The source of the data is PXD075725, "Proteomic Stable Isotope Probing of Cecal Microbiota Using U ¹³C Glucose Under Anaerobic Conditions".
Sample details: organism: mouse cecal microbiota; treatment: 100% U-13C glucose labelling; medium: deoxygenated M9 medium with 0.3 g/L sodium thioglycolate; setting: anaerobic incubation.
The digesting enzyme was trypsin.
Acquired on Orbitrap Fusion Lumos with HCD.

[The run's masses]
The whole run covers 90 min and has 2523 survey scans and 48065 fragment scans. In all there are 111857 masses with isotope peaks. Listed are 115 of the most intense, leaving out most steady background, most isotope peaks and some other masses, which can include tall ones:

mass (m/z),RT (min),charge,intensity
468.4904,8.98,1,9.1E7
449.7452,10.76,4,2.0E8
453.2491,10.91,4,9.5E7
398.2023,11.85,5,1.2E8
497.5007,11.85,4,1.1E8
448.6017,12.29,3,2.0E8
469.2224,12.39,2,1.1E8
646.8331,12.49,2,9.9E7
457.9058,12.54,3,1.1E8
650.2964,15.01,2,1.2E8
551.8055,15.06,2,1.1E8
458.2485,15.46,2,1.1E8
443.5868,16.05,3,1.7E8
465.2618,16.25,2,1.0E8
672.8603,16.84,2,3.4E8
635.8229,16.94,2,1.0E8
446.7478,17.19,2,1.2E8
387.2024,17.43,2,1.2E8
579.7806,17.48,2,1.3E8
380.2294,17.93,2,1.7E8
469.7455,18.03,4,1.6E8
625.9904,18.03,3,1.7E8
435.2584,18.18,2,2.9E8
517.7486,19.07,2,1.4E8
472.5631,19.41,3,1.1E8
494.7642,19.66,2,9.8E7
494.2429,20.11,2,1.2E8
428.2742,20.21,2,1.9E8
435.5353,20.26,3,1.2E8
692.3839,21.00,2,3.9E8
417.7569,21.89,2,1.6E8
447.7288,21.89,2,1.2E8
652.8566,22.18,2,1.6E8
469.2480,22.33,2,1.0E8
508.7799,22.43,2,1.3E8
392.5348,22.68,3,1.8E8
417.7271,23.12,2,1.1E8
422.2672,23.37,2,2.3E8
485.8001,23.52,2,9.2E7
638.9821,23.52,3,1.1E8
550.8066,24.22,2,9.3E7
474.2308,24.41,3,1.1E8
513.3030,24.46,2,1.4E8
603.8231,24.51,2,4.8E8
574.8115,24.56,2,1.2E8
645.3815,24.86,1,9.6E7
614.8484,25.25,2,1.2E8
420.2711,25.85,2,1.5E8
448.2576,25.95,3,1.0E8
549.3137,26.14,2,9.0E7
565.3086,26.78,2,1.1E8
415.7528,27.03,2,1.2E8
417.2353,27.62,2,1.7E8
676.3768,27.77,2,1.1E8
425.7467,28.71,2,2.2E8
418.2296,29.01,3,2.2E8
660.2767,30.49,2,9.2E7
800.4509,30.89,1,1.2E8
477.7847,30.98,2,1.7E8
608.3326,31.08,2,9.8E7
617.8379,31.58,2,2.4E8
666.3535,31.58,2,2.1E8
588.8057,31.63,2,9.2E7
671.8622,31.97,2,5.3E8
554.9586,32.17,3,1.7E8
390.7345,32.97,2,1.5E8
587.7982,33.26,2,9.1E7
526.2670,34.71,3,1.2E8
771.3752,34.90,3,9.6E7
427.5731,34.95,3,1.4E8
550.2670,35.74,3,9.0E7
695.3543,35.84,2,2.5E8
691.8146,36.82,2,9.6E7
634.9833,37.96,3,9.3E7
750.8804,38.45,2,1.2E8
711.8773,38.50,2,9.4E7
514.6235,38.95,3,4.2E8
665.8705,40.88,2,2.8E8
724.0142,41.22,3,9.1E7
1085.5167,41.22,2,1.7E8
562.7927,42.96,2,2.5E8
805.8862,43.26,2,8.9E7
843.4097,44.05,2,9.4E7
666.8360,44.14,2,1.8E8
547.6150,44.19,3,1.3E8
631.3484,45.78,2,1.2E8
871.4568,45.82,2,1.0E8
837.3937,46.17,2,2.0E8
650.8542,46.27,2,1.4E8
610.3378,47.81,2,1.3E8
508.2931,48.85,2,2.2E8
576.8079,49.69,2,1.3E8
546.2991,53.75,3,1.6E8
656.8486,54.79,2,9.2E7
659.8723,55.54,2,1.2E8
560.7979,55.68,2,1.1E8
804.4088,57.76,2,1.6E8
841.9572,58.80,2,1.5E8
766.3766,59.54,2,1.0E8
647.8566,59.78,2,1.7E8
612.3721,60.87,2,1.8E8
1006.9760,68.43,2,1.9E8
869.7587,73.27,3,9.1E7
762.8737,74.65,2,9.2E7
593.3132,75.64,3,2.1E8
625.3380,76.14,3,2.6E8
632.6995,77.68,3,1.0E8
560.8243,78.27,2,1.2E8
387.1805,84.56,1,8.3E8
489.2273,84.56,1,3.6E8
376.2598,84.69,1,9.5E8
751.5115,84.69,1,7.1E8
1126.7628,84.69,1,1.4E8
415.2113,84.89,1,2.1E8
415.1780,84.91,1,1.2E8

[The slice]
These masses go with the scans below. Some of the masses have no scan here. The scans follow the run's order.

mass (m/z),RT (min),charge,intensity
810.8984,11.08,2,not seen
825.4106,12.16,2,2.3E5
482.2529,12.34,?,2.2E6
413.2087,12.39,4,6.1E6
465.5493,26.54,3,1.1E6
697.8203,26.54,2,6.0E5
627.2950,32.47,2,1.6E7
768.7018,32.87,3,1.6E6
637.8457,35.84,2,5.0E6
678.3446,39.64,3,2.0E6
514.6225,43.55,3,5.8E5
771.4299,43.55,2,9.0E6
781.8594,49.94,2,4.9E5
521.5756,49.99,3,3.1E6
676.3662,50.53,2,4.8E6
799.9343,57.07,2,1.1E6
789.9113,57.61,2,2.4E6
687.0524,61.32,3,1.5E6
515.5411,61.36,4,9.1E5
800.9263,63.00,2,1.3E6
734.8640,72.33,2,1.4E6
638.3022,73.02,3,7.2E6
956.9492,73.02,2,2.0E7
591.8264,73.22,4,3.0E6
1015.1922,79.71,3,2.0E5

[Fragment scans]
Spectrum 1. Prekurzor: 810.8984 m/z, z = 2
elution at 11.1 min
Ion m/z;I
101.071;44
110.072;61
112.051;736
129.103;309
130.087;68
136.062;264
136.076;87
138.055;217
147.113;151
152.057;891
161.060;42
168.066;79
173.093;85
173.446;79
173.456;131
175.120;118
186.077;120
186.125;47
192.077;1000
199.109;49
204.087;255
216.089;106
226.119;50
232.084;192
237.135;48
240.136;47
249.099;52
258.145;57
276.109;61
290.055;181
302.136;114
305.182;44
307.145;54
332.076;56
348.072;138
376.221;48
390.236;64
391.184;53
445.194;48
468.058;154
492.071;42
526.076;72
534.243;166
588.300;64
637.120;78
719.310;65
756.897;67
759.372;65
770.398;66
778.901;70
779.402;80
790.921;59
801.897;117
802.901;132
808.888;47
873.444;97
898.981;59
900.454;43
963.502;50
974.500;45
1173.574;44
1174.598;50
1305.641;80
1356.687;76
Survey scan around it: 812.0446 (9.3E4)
Peak identities: 129.103 is y1-H2O | 147.113 is y1 | 801.897 is precursor-H2O²⁺ | 873.444 is y8 | 779.402 is precursor-CH4SO²⁺ 13C | 778.901 is precursor-CH4SO²⁺ | 130.087 is y1-NH3 | 110.072 is Imm-H | 258.145 is y2-NH3 | 1174.598 is y11 | 376.221 is y3 | 101.071 is Imm-Q
Best hit: EGLM(ox)TTVHSTTATQK
Confidence in the match: 65%
Close rivals: another sequence or form (confidence 35%)

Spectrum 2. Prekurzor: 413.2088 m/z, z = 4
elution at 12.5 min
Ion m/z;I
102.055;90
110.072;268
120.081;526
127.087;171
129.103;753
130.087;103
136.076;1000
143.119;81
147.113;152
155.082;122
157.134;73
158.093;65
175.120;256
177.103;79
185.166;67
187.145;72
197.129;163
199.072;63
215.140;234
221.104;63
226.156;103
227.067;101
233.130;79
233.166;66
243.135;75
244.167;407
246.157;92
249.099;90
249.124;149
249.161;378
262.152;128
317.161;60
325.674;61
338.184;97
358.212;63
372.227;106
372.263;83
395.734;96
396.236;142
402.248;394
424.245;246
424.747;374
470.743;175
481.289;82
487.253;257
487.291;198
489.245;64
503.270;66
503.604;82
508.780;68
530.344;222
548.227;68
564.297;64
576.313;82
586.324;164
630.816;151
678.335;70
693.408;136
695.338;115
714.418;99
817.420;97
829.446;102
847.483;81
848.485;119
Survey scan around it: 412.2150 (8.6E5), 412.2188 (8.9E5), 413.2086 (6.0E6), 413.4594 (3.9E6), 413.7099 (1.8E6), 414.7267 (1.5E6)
Peak identities: 120.081 is Imm-F | 175.120 is y1 | 630.816 is y11²⁺ | 695.338 is y12²⁺ | 817.420 is y7 | 246.157 is y2 | 102.055 is Imm-E | 508.780 is y9²⁺ | 233.166 is a2 | 158.093 is y1-NH3 | 564.297 is y10-H2O²⁺ | 489.245 is y4
Best hit: IFEDEAKAEKNEAR
Confidence in the match: 99%
Close rivals: none
Likely interfering peptide: YIEDGGIDKPK/3 at m/z 412.22, with 147.113 is y1 | 244.167 is y2 | 372.263 is y3 | 487.291 is y4 | 714.418 is y7 | 829.446 is y8

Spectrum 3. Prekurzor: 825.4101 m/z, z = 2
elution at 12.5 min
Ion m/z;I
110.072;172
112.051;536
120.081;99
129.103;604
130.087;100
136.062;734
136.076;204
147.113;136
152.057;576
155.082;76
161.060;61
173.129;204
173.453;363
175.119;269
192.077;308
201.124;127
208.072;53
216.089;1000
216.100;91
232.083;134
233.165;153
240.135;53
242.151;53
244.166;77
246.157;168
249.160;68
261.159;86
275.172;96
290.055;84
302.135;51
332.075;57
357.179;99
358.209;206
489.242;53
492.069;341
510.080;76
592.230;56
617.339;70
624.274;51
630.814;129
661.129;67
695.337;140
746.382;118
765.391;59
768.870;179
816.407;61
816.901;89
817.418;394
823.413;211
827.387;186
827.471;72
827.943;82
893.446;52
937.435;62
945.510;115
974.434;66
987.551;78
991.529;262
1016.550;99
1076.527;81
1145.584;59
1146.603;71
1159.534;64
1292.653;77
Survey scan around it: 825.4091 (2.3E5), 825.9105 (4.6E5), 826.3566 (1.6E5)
The same neutral mass as scan 2, in a different charge state and at about the same time. Shared peaks include that scan's y1, y2, y4, y7, y11²⁺ and y12²⁺.
Peak identities: 817.418 is y7 | 175.119 is y1 | 768.870 is y13²⁺ | 246.157 is y2 | 233.165 is a2 | 695.337 is y12²⁺ | 630.814 is y11²⁺ | 746.382 is y6 | 945.510 is y8 | 1016.550 is y9 | 120.081 is Imm-F | 816.901 is precursor-NH3²⁺ | 261.159 is b2 | 617.339 is y5 | 816.407 is precursor-H2O²⁺ | 1145.584 is y10 | 489.242 is y4
Best hit: IFEDEAKAEKNEAR
Confidence in the match: 99%
Close rivals: none

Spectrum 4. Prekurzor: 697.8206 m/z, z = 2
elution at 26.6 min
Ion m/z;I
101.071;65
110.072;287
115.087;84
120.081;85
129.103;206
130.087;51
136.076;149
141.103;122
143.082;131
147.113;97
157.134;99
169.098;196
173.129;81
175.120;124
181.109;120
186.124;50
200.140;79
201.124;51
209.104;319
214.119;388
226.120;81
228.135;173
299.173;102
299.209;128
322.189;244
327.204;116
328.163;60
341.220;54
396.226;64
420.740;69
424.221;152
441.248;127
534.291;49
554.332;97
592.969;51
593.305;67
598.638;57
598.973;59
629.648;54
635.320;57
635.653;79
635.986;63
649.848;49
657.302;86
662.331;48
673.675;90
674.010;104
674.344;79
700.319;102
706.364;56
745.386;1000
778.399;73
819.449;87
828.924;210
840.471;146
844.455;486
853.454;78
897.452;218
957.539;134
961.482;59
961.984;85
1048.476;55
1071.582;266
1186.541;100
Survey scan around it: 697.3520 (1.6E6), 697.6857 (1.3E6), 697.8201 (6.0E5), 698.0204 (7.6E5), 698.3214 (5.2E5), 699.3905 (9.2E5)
Peak identities: 209.104 is b2 | 110.072 is Imm-H | 322.189 is y2 | 136.076 is Imm-Y | 175.120 is y1 | 181.109 is a2 | 1186.541 is y10 | 657.302 is y5 | 120.081 is Imm-F
Best hit: HATEAIDGYDFR
Confidence in the match: 90%
Close rivals: none

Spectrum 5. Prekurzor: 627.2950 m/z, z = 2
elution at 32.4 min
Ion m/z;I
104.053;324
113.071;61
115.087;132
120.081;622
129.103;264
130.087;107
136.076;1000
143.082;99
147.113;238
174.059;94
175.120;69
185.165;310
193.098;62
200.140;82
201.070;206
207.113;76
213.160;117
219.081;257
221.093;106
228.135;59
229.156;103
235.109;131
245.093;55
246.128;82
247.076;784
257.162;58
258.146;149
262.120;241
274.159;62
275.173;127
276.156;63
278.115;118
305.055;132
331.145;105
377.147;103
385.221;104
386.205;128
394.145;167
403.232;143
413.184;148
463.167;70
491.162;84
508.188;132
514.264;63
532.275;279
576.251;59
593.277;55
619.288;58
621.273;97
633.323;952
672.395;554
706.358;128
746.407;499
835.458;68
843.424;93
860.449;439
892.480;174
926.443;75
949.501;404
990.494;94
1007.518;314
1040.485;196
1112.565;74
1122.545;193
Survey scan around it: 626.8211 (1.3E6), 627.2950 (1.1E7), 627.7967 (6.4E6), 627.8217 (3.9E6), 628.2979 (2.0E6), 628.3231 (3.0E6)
Peak identities: 633.323 is y5 | 247.076 is b2 | 120.081 is Imm-F | 746.407 is y6 | 860.449 is y7 | 104.053 is Imm-M | 1007.518 is y8 | 532.275 is y4 | 129.103 is y1-H2O | 219.081 is a2 | 262.120 is int FN | 147.113 is y1 | 1122.545 is y9 | 394.145 is b3 | 258.146 is y2-NH3 | 403.232 is y3 | 508.188 is b4 | 386.205 is y3-NH3 | 275.173 is y2 | 130.087 is y1-NH3 | 385.221 is y3-H2O | 377.147 is int DFN | 621.273 is b5 | 990.494 is y8-NH3 | 843.424 is y7-NH3 | 491.162 is b4-NH3 | 200.140 is int NL-CO | 514.264 is y4-H2O | 228.135 is int NL | 257.162 is y2-H2O | 593.277 is a5
Best hit: MDFNLTEQQK
Confidence in the match: 99%
Close rivals: none
Likely interfering peptide: AAYGGYPSLVEK/2 at m/z 627.82, with 143.082 is b2 | 276.156 is y2 | 672.395 is y6 | 835.458 is y7 | 892.480 is y8 | 949.501 is y9 | 1112.565 is y10

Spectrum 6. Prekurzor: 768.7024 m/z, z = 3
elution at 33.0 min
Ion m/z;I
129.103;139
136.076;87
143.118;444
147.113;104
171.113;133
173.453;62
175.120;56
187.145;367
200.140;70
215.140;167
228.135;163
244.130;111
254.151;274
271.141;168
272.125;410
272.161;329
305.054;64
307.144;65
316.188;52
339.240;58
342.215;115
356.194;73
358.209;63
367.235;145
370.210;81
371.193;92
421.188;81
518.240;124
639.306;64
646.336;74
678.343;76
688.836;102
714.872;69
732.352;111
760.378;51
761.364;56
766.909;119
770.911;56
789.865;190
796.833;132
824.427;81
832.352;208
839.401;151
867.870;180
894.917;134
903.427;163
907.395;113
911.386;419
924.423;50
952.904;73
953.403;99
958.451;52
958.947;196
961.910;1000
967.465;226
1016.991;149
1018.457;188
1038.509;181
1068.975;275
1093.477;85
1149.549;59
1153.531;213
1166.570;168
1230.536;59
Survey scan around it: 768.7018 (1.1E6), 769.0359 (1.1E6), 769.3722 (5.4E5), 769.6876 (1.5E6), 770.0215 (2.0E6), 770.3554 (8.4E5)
Peak identities: 272.125 is b3 | 967.465 is y16²⁺ | 958.947 is y16-NH3²⁺ | 789.865 is y13²⁺ | 903.427 is y15²⁺ | 839.401 is y14²⁺ | 1016.991 is y17²⁺ | 129.103 is y1-H2O | 894.917 is y15-NH3²⁺ | 518.240 is y4 | 907.395 is y7-NH3 | 732.352 is y12²⁺ | 244.130 is a3 | 147.113 is y1 | 688.836 is y11²⁺ | 371.193 is b4 | 136.076 is Imm-Y | 421.188 is y3 | 646.336 is y5 | 356.194 is int VQQ | 761.364 is y6 | 958.451 is y16-H2O²⁺ | 924.423 is y7
Best hit: DGVVQQVDSPQNLYDKPC(cam)NK
Confidence in the match: 99%
Close rivals: none

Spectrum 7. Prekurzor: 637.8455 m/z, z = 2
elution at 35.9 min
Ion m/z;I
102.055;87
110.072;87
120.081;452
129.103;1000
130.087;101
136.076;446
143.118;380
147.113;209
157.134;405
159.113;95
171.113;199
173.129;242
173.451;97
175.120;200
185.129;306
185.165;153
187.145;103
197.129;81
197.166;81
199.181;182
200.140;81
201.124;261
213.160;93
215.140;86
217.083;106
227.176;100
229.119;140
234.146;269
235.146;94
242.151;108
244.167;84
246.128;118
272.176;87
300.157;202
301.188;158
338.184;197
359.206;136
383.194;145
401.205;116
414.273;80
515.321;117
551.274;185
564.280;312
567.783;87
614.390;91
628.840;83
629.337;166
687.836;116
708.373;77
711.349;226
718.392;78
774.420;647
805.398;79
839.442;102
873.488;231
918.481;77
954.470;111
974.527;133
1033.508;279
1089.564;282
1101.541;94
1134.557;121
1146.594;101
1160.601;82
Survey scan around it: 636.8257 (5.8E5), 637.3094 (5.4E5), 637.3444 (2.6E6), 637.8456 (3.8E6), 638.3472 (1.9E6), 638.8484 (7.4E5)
Peak identities: 129.103 is y1-H2O | 1033.508 is y9 | 234.146 is y2 | 147.113 is y1 | 629.337 is precursor-NH3²⁺ | 130.087 is y1-NH3 | 1146.594 is y10 | 102.055 is Imm-E | 628.840 is precursor-H2O²⁺ | 805.398 is y7 | 918.481 is y8
Best hit: KIDLEELAESK
Confidence in the match: 90%
Close rivals: none
Likely interfering peptide: LADTVC(cam)VTLGPK/2 at m/z 637.34, with 185.129 is b2 | 244.167 is y2 | 300.157 is b3 | 301.188 is y3 | 401.205 is b4 | 414.273 is y4 | 515.321 is y5 | 614.390 is y6 | 774.420 is y7 | 873.488 is y8 | 1089.564 is y10 | 1160.601 is y11

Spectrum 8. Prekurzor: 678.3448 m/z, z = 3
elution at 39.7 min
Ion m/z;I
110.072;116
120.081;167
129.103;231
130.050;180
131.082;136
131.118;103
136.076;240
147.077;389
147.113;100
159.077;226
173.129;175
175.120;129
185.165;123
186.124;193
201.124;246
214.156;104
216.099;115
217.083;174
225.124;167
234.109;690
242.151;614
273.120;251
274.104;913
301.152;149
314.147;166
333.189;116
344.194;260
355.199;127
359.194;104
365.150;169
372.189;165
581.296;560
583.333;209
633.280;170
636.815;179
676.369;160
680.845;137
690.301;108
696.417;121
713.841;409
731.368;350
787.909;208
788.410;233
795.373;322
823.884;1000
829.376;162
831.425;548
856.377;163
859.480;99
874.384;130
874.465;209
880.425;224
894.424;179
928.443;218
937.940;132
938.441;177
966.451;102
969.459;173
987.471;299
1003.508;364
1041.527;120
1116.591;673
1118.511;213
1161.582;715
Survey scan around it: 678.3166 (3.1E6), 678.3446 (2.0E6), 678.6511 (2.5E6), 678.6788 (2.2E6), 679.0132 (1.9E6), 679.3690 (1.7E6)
Peak identities: 1161.582 is y10 | 581.296 is y10²⁺ | 831.425 is y15²⁺ | 731.368 is y13²⁺ | 344.194 is a4 | 273.120 is b3 | 136.076 is Imm-Y | 788.410 is y14²⁺ 13C | 159.077 is b2 | 787.909 is y14²⁺ | 894.424 is y7 | 636.815 is y11-NH3²⁺ | 120.081 is Imm-F | 372.189 is b4 | 301.152 is int SNV | 680.845 is y12²⁺ | 131.082 is a2 | 175.120 is y1 | 333.189 is y3 | 110.072 is Imm-H
Best hit: ASNVSITAQPGIHYNFGTR
Confidence in the match: 99%
Close rivals: none

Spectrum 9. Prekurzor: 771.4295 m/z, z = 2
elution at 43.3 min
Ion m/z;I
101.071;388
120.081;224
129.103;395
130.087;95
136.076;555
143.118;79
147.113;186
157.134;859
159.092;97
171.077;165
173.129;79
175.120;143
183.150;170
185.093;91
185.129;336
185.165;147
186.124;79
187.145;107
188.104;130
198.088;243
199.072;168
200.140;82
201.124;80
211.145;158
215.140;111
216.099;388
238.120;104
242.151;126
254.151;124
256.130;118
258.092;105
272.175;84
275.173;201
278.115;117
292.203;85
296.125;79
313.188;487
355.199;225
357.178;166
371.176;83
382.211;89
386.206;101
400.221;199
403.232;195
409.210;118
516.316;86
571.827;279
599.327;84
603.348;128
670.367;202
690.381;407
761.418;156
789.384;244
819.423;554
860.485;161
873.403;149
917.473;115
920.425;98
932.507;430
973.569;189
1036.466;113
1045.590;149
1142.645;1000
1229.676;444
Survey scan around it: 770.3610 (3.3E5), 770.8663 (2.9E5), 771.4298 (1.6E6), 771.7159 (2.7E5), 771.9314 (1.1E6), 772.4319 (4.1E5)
Peak identities: 1142.645 is y11 | 157.134 is a2 | 819.423 is y8 | 313.188 is b3 | 1229.676 is y12 | 932.507 is y9 | 690.381 is y7 | 129.103 is y1-H2O | 216.099 is int QS | 101.071 is Imm-Q | 185.129 is b2 | 571.827 is y11²⁺ | 198.088 is int QS-H2O | 670.367 is y13-H2O²⁺ | 275.173 is y3 | 400.221 is b4 | 403.232 is y4 | 147.113 is y1 | 183.150 is int PL-CO | 211.145 is int PL | 1045.590 is y10 | 188.104 is int QS-CO | 603.348 is y6 | 242.151 is int IQ | 386.206 is y4-NH3 | 130.087 is y1-NH3 | 185.093 is int SP | 382.211 is b4-H2O | 516.316 is y5 | 200.140 is y2-H2O | 201.124 is y2-NH3
Best hit: AIQSPLLESSIQGAK
Confidence in the match: 99%
Close rivals: none

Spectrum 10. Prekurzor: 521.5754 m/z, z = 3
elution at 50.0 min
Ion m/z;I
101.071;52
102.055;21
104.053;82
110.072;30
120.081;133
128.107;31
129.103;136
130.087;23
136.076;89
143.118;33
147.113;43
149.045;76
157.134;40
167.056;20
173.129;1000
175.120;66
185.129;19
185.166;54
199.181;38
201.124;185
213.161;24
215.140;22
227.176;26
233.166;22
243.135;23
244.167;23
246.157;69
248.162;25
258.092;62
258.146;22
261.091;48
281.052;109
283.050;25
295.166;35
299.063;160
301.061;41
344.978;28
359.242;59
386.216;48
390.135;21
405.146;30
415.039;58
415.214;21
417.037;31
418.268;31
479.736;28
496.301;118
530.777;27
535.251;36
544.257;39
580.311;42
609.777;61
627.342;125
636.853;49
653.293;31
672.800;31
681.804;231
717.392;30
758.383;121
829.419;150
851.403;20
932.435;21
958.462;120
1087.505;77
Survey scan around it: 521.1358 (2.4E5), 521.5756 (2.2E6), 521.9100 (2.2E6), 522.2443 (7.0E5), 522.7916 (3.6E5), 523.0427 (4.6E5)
Peak identities: 173.129 is a2 | 681.804 is y12²⁺ | 201.124 is b2 | 829.419 is y7 | 627.342 is y5 | 758.383 is y6 | 958.462 is y8 | 496.301 is y4 | 104.053 is Imm-M | 1087.505 is y9 | 246.157 is y2 | 175.120 is y1 | 609.777 is y10²⁺ | 359.242 is y3 | 261.091 is int ME | 157.134 is int IA-CO | 544.257 is y9²⁺ | 535.251 is y9-H2O²⁺ | 672.800 is y12-H2O²⁺ | 653.293 is y11²⁺ | 110.072 is Imm-H | 405.146 is int GSME | 479.736 is y8²⁺ | 258.146 is b3 | 102.055 is Imm-E | 390.135 is int MEE | 415.214 is y7²⁺ | 185.129 is int IA
Best hit: TVGSMEEAMMHIAR
Confidence in the match: 99%
Close rivals: none

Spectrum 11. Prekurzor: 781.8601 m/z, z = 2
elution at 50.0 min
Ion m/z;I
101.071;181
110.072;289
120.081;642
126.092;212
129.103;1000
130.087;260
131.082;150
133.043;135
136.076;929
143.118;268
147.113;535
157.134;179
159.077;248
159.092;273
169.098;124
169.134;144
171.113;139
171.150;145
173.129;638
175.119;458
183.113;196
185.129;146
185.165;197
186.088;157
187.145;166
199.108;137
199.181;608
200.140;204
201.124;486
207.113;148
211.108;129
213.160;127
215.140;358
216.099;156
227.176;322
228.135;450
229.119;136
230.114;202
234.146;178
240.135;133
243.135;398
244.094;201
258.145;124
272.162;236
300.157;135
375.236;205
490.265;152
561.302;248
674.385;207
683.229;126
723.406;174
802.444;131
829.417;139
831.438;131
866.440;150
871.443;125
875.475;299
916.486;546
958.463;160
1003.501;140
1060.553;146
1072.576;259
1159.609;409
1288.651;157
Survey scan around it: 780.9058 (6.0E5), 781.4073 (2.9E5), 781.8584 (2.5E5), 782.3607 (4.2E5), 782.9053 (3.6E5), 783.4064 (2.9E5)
The same neutral mass as scan 10, at another charge and at about the same time. Shared peaks include scan 10's b2, b3, y1, y7 and y8.
Peak identities: 173.129 is a2 | 201.124 is b2 | 175.119 is y1 | 110.072 is Imm-H | 183.113 is b2-H2O | 958.463 is y8 | 829.417 is y7 | 240.135 is b3-H2O | 258.145 is b3
Best hit: TVGSMEEAMMHIAR
Confidence in the match: 90%
Close rivals: none

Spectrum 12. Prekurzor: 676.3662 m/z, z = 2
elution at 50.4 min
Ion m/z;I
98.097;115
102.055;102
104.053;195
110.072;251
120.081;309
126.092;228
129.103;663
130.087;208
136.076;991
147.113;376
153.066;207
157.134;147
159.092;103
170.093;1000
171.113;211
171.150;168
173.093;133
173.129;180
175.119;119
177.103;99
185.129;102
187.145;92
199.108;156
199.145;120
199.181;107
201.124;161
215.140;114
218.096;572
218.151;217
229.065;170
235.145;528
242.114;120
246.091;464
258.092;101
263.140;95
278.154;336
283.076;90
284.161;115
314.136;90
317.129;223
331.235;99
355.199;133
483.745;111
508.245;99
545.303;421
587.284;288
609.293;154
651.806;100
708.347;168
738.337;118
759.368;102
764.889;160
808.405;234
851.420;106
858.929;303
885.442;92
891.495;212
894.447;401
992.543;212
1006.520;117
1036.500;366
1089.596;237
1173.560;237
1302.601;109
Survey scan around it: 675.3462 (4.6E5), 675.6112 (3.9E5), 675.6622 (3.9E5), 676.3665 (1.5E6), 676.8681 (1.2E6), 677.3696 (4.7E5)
Peak identities: 136.076 is Imm-Y | 129.103 is y1-H2O | 235.145 is a2 | 545.303 is y10²⁺ | 147.113 is y1 | 120.081 is Imm-F | 1089.596 is y10 | 218.151 is y2 | 891.495 is y8 | 992.543 is y9 | 130.087 is y1-NH3 | 201.124 is y2-NH3 | 331.235 is y3 | 263.140 is b2 | 314.136 is int PTD
Best hit: VYPTDANFILAK
Confidence in the match: 99%
Close rivals: none

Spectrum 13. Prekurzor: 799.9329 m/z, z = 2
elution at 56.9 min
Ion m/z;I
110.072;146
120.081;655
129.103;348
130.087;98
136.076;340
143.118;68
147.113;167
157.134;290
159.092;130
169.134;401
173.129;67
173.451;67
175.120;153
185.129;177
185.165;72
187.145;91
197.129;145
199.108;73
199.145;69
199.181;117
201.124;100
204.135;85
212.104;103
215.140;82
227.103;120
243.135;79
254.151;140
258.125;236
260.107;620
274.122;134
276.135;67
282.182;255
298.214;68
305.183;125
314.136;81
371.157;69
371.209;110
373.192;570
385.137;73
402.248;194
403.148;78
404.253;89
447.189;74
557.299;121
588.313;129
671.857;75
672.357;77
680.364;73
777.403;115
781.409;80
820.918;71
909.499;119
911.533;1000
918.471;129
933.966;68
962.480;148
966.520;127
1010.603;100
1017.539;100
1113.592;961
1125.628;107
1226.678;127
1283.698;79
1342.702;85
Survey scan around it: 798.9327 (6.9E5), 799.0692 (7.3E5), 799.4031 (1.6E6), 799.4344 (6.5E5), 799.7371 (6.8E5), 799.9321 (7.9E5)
Peak identities: 1113.592 is y10 | 373.192 is b3 | 175.120 is y1 | 274.122 is b2 | 1226.678 is y11 | 557.299 is y10²⁺
Best hit: LC(cam)VIPTNEELAIAR
Confidence in the match: 60%
Close rivals: another sequence or form (confidence 40%)

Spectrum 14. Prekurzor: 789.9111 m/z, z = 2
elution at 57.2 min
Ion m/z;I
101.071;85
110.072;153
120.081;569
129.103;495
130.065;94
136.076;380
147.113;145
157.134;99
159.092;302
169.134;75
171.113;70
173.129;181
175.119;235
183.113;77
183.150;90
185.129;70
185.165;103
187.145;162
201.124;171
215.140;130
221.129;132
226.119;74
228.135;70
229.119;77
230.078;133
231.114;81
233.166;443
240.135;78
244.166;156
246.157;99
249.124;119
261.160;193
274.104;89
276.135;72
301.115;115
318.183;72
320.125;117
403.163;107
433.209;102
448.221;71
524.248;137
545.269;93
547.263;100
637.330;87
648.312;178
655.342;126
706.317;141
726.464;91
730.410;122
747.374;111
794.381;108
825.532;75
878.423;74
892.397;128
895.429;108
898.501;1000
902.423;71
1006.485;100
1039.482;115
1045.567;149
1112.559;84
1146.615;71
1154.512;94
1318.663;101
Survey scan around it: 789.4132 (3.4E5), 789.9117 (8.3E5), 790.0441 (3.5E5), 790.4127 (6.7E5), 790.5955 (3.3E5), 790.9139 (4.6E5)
Peak identities: 898.501 is y10 | 120.081 is Imm-F | 129.103 is y1-H2O | 233.166 is a2 | 261.160 is b2 | 244.166 is y2 | 1045.567 is y11 | 147.113 is y1 | 730.410 is y8 | 320.125 is int FGD | 433.209 is b4 | 1318.663 is y14 | 274.104 is int GDT | 226.119 is int PAG | 318.183 is b3 | 1146.615 is y12
Best hit: LFGDTFPAGTLSGAPK
Confidence in the match: 99%
Close rivals: none

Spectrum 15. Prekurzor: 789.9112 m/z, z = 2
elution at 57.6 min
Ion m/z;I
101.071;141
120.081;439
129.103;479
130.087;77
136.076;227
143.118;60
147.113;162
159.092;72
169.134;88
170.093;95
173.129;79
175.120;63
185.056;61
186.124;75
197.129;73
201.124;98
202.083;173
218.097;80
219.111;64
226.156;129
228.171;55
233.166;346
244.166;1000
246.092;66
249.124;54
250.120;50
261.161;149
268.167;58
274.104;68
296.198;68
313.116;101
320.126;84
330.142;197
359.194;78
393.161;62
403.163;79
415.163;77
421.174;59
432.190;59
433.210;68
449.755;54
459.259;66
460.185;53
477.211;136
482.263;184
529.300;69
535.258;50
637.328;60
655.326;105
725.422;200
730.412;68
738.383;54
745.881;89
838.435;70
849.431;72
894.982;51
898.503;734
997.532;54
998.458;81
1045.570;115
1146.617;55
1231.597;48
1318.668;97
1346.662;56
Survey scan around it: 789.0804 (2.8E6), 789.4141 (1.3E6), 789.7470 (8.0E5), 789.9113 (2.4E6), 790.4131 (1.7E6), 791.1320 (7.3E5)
Same precursor as scan 14 and at about the same time. The peaks in common include that scan's b4, y1, y2, y8, y10, y11, y12 and y14.
Peak identities: 244.166 is y2 | 898.503 is y10 | 129.103 is y1-H2O | 120.081 is Imm-F | 233.166 is a2 | 147.113 is y1 | 261.161 is b2 | 226.156 is y2-H2O | 1045.570 is y11 | 201.124 is int LS | 1318.668 is y14 | 320.126 is int FGD | 173.129 is int LS-CO | 359.194 is int GTLS | 130.087 is y1-NH3 | 433.210 is b4 | 730.412 is y8 | 274.104 is int GDT | 459.259 is y5 | 421.174 is int FGDT | 1146.617 is y12 | 449.755 is y10²⁺ | 249.124 is int TF
Best hit: LFGDTFPAGTLSGAPK
Confidence in the match: 99%
Close rivals: none

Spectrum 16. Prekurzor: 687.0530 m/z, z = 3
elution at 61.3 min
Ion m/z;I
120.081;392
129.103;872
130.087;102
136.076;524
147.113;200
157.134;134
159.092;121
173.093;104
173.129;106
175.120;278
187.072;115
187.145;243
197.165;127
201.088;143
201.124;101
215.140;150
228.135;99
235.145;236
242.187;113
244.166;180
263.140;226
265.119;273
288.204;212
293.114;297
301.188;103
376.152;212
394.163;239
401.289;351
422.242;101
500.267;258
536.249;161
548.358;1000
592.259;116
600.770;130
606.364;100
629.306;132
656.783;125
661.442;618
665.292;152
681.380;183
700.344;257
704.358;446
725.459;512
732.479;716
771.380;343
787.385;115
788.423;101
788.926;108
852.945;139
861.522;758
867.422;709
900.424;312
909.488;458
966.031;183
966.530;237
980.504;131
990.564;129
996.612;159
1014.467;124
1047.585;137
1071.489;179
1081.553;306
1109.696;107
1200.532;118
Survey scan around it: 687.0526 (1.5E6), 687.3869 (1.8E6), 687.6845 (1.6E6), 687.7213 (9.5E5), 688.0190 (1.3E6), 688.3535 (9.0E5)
Peak identities: 129.103 is y1-H2O | 909.488 is y15²⁺ | 120.081 is Imm-F | 966.530 is y16²⁺ 13C | 147.113 is y1 | 966.031 is y16²⁺ | 681.380 is precursor-NH3³⁺ | 852.945 is y14²⁺ | 242.187 is b2 | 788.926 is y13²⁺ 13C | 130.087 is y1-NH3 | 788.423 is y13²⁺ | 422.242 is y3 | 606.364 is y5
Best hit: KILELNLNEEEKALFQK
Confidence in the match: 90%
Close rivals: none
Likely interfering peptide: SGVTHFAAENGEEALFIIR/3 at m/z 687.68, with 175.120 is y1 | 288.204 is y2 | 401.289 is y3 | 548.358 is y4 | 629.306 is b6 | 661.442 is y5 | 700.344 is b7 | 732.479 is y6 | 771.380 is b8 | 861.522 is y7 | 900.424 is b9 | 990.564 is y8 | 1014.467 is b10 | 1047.585 is y9 | 1071.489 is b11 | 1200.532 is b12

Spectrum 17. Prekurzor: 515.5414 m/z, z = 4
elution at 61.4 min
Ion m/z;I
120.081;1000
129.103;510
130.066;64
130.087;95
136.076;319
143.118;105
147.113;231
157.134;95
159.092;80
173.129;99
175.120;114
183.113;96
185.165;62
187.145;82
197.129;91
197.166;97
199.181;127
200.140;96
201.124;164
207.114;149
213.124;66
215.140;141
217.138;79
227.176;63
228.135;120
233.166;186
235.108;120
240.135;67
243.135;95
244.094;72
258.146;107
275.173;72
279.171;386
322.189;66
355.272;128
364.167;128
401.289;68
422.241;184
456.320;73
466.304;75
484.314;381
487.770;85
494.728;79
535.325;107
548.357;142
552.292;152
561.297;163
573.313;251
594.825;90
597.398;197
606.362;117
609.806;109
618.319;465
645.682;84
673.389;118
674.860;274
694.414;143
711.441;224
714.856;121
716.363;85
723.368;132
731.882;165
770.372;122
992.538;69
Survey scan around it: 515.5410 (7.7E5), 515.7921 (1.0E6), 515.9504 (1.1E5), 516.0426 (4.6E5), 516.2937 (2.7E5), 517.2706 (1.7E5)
Same neutral mass as scan 16, in a different charge state and at about the same time. Shared peaks include that scan's y1, y3 and y5.
Peak identities: 120.081 is Imm-F | 129.103 is y1-H2O | 618.319 is y10²⁺ | 484.314 is b4 | 674.860 is y11²⁺ | 147.113 is y1 | 711.441 is b6 | 597.398 is b5 | 422.241 is y3 | 731.882 is y12²⁺ | 561.297 is y9²⁺ | 552.292 is y9-H2O²⁺ | 694.414 is b6-NH3 | 215.140 is int LE-CO | 723.368 is y12-NH3²⁺ | 355.272 is b3 | 199.181 is int IL-CO | 228.135 is int LN | 606.362 is y5 | 609.806 is y10-NH3²⁺ | 258.146 is y2-NH3 | 535.325 is y4 | 200.140 is int KA | 130.087 is y1-NH3 | 243.135 is int LE | 487.770 is y8-H2O²⁺ | 466.304 is b4-H2O | 456.320 is a4 | 244.094 is int NE | 275.173 is y2 | 992.538 is y8 | 227.176 is int IL
Best hit: KILELNLNEEEKALFQK
Confidence in the match: 99%
Close rivals: none

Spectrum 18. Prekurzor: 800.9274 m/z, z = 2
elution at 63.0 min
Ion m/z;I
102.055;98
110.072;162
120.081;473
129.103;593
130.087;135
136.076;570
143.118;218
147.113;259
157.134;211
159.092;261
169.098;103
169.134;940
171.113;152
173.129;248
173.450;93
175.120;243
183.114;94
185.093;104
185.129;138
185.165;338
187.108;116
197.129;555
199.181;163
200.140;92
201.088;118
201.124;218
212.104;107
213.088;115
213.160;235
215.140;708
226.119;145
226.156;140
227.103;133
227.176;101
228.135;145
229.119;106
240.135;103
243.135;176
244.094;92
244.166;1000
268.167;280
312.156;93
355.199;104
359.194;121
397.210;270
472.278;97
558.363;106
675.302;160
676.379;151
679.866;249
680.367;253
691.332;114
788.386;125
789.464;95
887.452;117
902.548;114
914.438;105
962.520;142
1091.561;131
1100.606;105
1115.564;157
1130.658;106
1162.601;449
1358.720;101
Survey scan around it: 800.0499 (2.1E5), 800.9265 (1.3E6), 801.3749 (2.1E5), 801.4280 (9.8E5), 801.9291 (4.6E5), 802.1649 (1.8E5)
Peak identities: 244.166 is y2 | 215.140 is a2 | 129.103 is y1-H2O | 136.076 is Imm-Y | 1162.601 is y10 | 268.167 is int PVA | 397.210 is int PVAE | 147.113 is y1 | 680.367 is y12²⁺ 13C | 679.866 is y12²⁺ | 243.135 is b2 | 675.302 is int PVAEYD | 962.520 is y8 | 226.156 is y2-H2O | 130.087 is y1-NH3 | 1091.561 is y9 | 359.194 is y3 | 1358.720 is y12 | 102.055 is a1 | 472.278 is y4
Best hit: EIPVAEYDIVIDPK
Confidence in the match: 99%
Close rivals: none

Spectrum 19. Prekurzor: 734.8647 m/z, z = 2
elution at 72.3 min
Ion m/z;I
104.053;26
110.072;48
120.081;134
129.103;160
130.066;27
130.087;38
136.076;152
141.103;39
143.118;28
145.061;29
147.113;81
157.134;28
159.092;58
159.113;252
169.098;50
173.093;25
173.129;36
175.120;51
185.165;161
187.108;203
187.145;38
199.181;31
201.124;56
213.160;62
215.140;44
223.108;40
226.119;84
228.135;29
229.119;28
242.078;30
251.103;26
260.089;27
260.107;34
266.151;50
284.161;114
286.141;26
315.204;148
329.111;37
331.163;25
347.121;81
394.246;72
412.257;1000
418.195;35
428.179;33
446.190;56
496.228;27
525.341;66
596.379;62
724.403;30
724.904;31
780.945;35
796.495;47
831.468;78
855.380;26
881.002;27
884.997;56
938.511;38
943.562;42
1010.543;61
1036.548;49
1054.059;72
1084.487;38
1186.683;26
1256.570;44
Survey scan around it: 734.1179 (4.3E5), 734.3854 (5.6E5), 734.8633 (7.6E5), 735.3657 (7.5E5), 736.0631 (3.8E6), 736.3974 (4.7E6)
Peak identities: 185.165 is a2 | 129.103 is y1-H2O | 147.113 is y1 | 213.160 is b2 | 1256.570 is y11 | 1084.487 is y9 | 130.087 is y1-NH3 | 496.228 is y4 | 855.380 is y7 | 104.053 is Imm-M
Best hit: VITATQMLDSMMK
Confidence in the match: 90%
Close rivals: none

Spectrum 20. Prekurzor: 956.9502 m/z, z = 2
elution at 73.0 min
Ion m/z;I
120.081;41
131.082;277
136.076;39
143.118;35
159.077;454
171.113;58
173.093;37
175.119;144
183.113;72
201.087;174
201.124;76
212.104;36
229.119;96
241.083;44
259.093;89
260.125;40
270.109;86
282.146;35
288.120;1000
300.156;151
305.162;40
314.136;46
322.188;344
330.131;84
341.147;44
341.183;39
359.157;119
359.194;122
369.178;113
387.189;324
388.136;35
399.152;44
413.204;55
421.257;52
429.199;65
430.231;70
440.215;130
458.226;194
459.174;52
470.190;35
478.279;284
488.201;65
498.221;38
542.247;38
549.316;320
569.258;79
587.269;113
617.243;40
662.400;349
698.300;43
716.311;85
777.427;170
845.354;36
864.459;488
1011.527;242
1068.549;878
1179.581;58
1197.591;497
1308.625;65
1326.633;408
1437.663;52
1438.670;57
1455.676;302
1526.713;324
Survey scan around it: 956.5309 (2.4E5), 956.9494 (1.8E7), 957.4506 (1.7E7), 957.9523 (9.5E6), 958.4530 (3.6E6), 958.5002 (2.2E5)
Peak identities: 288.120 is b3 | 1068.549 is y10 | 1197.591 is y11 | 864.459 is y8 | 159.077 is b2 | 1326.633 is y12 | 662.400 is y6 | 322.188 is y2 | 1526.713 is y14 | 387.189 is b4 | 549.316 is y5 | 1455.676 is y13 | 478.279 is y4 | 131.082 is a2 | 1011.527 is y9 | 458.226 is b5 | 201.087 is int AE | 777.427 is y7 | 300.156 is int AEV | 175.119 is y1 | 440.215 is b5-H2O | 359.194 is a4 | 369.178 is b4-H2O | 587.269 is b6 | 229.119 is int EV | 259.093 is int EE | 270.109 is b3-H2O | 716.311 is b7 | 330.131 is int AEE | 569.258 is b6-H2O | 201.124 is int EV-CO | 430.231 is a5 | 1308.625 is y12-H2O | 429.199 is int EVAE | 171.113 is int VA | 1179.581 is y11-H2O | 1438.670 is y13-H2O 13C | 421.257 is y3 | 459.174 is int AEEE | 1437.663 is y13-H2O | 241.083 is int EE-H2O | 698.300 is b7-H2O | 120.081 is Imm-F | 305.162 is y2-NH3 | 260.125 is a3 | 173.093 is int AE-CO | 845.354 is b8 | 282.146 is int AEV-H2O | 143.118 is int VA-CO | 388.136 is int EEE
Best hit: SAEVAEEEGFSDIAGVFR
Confidence in the match: 99%
Close rivals: none

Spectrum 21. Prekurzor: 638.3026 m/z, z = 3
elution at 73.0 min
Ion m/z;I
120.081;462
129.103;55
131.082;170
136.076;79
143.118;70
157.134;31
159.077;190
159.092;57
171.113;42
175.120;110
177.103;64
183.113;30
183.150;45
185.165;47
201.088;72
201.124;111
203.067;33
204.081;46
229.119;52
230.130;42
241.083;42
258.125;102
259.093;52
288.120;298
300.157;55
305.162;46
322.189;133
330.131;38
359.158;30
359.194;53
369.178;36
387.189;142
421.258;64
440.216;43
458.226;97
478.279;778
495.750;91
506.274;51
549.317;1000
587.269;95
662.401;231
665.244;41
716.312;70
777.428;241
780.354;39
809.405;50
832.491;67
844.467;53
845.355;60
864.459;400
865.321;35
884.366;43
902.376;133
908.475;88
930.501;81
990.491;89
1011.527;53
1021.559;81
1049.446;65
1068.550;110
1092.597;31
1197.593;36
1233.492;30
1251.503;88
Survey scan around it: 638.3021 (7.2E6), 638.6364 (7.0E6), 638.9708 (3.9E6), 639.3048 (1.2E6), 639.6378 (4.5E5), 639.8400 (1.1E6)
Same neutral mass as scan 20, at another charge and at about the same time. Recurring here: that scan's y4, y5, y6, y7, y8, y9, y10 and y11.
Peak identities: 549.317 is y5 | 478.279 is y4 | 120.081 is Imm-F | 864.459 is y8 | 288.120 is b3 | 777.428 is y7 | 662.401 is y6 | 159.077 is b2 | 131.082 is a2 | 387.189 is b4 | 322.189 is y2 | 902.376 is b9 | 201.124 is int EV-CO | 175.120 is y1 | 1068.550 is y10 | 458.226 is b5 | 587.269 is b6 | 1251.503 is b12 | 201.088 is int AE | 143.118 is int VA-CO | 716.312 is b7 | 1049.446 is b10 | 421.258 is y3 | 845.355 is b8 | 300.157 is int AEV | 1011.527 is y9 | 359.194 is a4 | 259.093 is int EE | 229.119 is int EV | 506.274 is y9²⁺ | 305.162 is y2-NH3 | 440.216 is b5-H2O | 884.366 is b9-H2O | 241.083 is int EE-H2O | 171.113 is int VA | 330.131 is int AEE | 369.178 is b4-H2O | 1197.593 is y11 | 203.067 is int SD | 1233.492 is b12-H2O
Best hit: SAEVAEEEGFSDIAGVFR
Confidence in the match: 99%
Close rivals: none

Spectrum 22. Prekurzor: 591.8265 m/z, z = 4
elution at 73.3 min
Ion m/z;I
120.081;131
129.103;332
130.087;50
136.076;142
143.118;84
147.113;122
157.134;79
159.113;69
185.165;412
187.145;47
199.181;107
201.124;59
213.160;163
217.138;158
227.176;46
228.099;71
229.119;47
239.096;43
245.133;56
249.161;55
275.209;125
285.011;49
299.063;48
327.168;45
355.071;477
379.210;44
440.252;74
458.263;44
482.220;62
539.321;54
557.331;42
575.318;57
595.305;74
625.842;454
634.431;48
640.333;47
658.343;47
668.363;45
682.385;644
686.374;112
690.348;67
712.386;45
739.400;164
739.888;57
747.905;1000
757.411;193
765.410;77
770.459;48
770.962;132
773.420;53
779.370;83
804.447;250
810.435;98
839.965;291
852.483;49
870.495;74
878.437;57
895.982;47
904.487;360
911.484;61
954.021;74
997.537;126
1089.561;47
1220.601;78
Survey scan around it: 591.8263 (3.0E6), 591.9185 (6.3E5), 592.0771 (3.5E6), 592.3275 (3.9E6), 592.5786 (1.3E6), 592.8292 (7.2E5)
Peak identities: 747.905 is y12²⁺ | 682.385 is y11²⁺ | 625.842 is y10²⁺ | 185.165 is a2 | 904.487 is y15²⁺ | 129.103 is y1-H2O | 839.965 is y14²⁺ | 804.447 is y13²⁺ | 757.411 is b8 | 739.400 is b8-H2O | 213.160 is b2 | 217.138 is int IM-CO | 120.081 is Imm-F | 997.537 is y17²⁺ | 275.209 is y2 | 147.113 is y1 | 686.374 is b7 | 440.252 is b5-H2O | 870.495 is b9 | 954.021 is y16²⁺ | 201.124 is int VE-CO | 575.318 is y9²⁺ | 245.133 is int IM | 539.321 is b6-H2O | 130.087 is y1-NH3 | 852.483 is b9-H2O | 634.431 is y5 | 895.982 is y15-NH3²⁺ | 229.119 is int VE | 668.363 is b7-H2O | 458.263 is b5 | 557.331 is b6
Best hit: VLGTSVEAIMITEDRDLFVKK
Confidence in the match: 99%
Close rivals: none

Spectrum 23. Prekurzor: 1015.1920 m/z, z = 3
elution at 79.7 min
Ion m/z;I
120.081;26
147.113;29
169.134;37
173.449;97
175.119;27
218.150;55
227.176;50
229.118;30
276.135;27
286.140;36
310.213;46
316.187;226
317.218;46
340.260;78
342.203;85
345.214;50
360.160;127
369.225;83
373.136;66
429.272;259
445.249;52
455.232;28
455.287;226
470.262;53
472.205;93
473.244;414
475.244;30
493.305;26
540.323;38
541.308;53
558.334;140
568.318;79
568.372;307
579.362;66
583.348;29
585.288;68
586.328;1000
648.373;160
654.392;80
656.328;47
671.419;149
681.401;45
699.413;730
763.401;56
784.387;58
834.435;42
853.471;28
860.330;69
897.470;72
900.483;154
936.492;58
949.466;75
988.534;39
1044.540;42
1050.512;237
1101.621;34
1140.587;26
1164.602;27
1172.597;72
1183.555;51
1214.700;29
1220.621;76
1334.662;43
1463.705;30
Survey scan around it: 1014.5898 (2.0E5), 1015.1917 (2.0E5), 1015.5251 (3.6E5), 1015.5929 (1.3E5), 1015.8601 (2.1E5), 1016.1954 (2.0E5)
Peak identities: 1050.512 is y10 | 648.373 is y6 | 472.205 is b5 | 342.203 is int LVE | 1220.621 is y12 | 949.466 is y9 | 1172.597 is b11 | 897.470 is b9 | 585.288 is b6 | 373.136 is b4 | 784.387 is b8 | 936.492 is y18²⁺ | 763.401 is y7 | 218.150 is y2 | 656.328 is b7 | 317.218 is y3 | 310.213 is int PVL | 1334.662 is y13 | 834.435 is y8 | 1044.540 is b10 | 286.140 is int DAV | 1463.705 is y14 | 147.113 is y1 | 120.081 is Imm-F
Best hit: ADDAVLAQLFQPVLVENGITDADPAYVAK
Confidence in the match: 99%
Close rivals: none

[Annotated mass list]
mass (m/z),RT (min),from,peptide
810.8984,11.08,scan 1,EGLM(ox)TTVHSTTATQK (uncertain)
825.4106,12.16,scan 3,IFEDEAKAEKNEAR
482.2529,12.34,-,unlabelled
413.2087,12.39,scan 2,IFEDEAKAEKNEAR
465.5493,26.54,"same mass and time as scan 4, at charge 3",HATEAIDGYDFR
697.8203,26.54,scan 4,HATEAIDGYDFR
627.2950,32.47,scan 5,MDFNLTEQQK
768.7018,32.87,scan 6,DGVVQQVDSPQNLYDKPC(cam)NK
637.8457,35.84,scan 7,KIDLEELAESK
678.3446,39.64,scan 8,ASNVSITAQPGIHYNFGTR
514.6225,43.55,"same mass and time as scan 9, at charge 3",AIQSPLLESSIQGAK
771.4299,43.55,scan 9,AIQSPLLESSIQGAK
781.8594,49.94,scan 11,TVGSMEEAMMHIAR
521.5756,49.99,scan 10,TVGSMEEAMMHIAR
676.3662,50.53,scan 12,VYPTDANFILAK
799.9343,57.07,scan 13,LC(cam)VIPTNEELAIAR (uncertain)
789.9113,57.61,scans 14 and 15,LFGDTFPAGTLSGAPK
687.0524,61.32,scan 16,KILELNLNEEEKALFQK
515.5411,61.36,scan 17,KILELNLNEEEKALFQK
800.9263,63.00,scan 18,EIPVAEYDIVIDPK
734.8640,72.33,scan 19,VITATQMLDSMMK
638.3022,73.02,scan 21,SAEVAEEEGFSDIAGVFR
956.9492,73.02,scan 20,SAEVAEEEGFSDIAGVFR
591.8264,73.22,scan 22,VLGTSVEAIMITEDRDLFVKK
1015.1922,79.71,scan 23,ADDAVLAQLFQPVLVENGITDADPAYVAK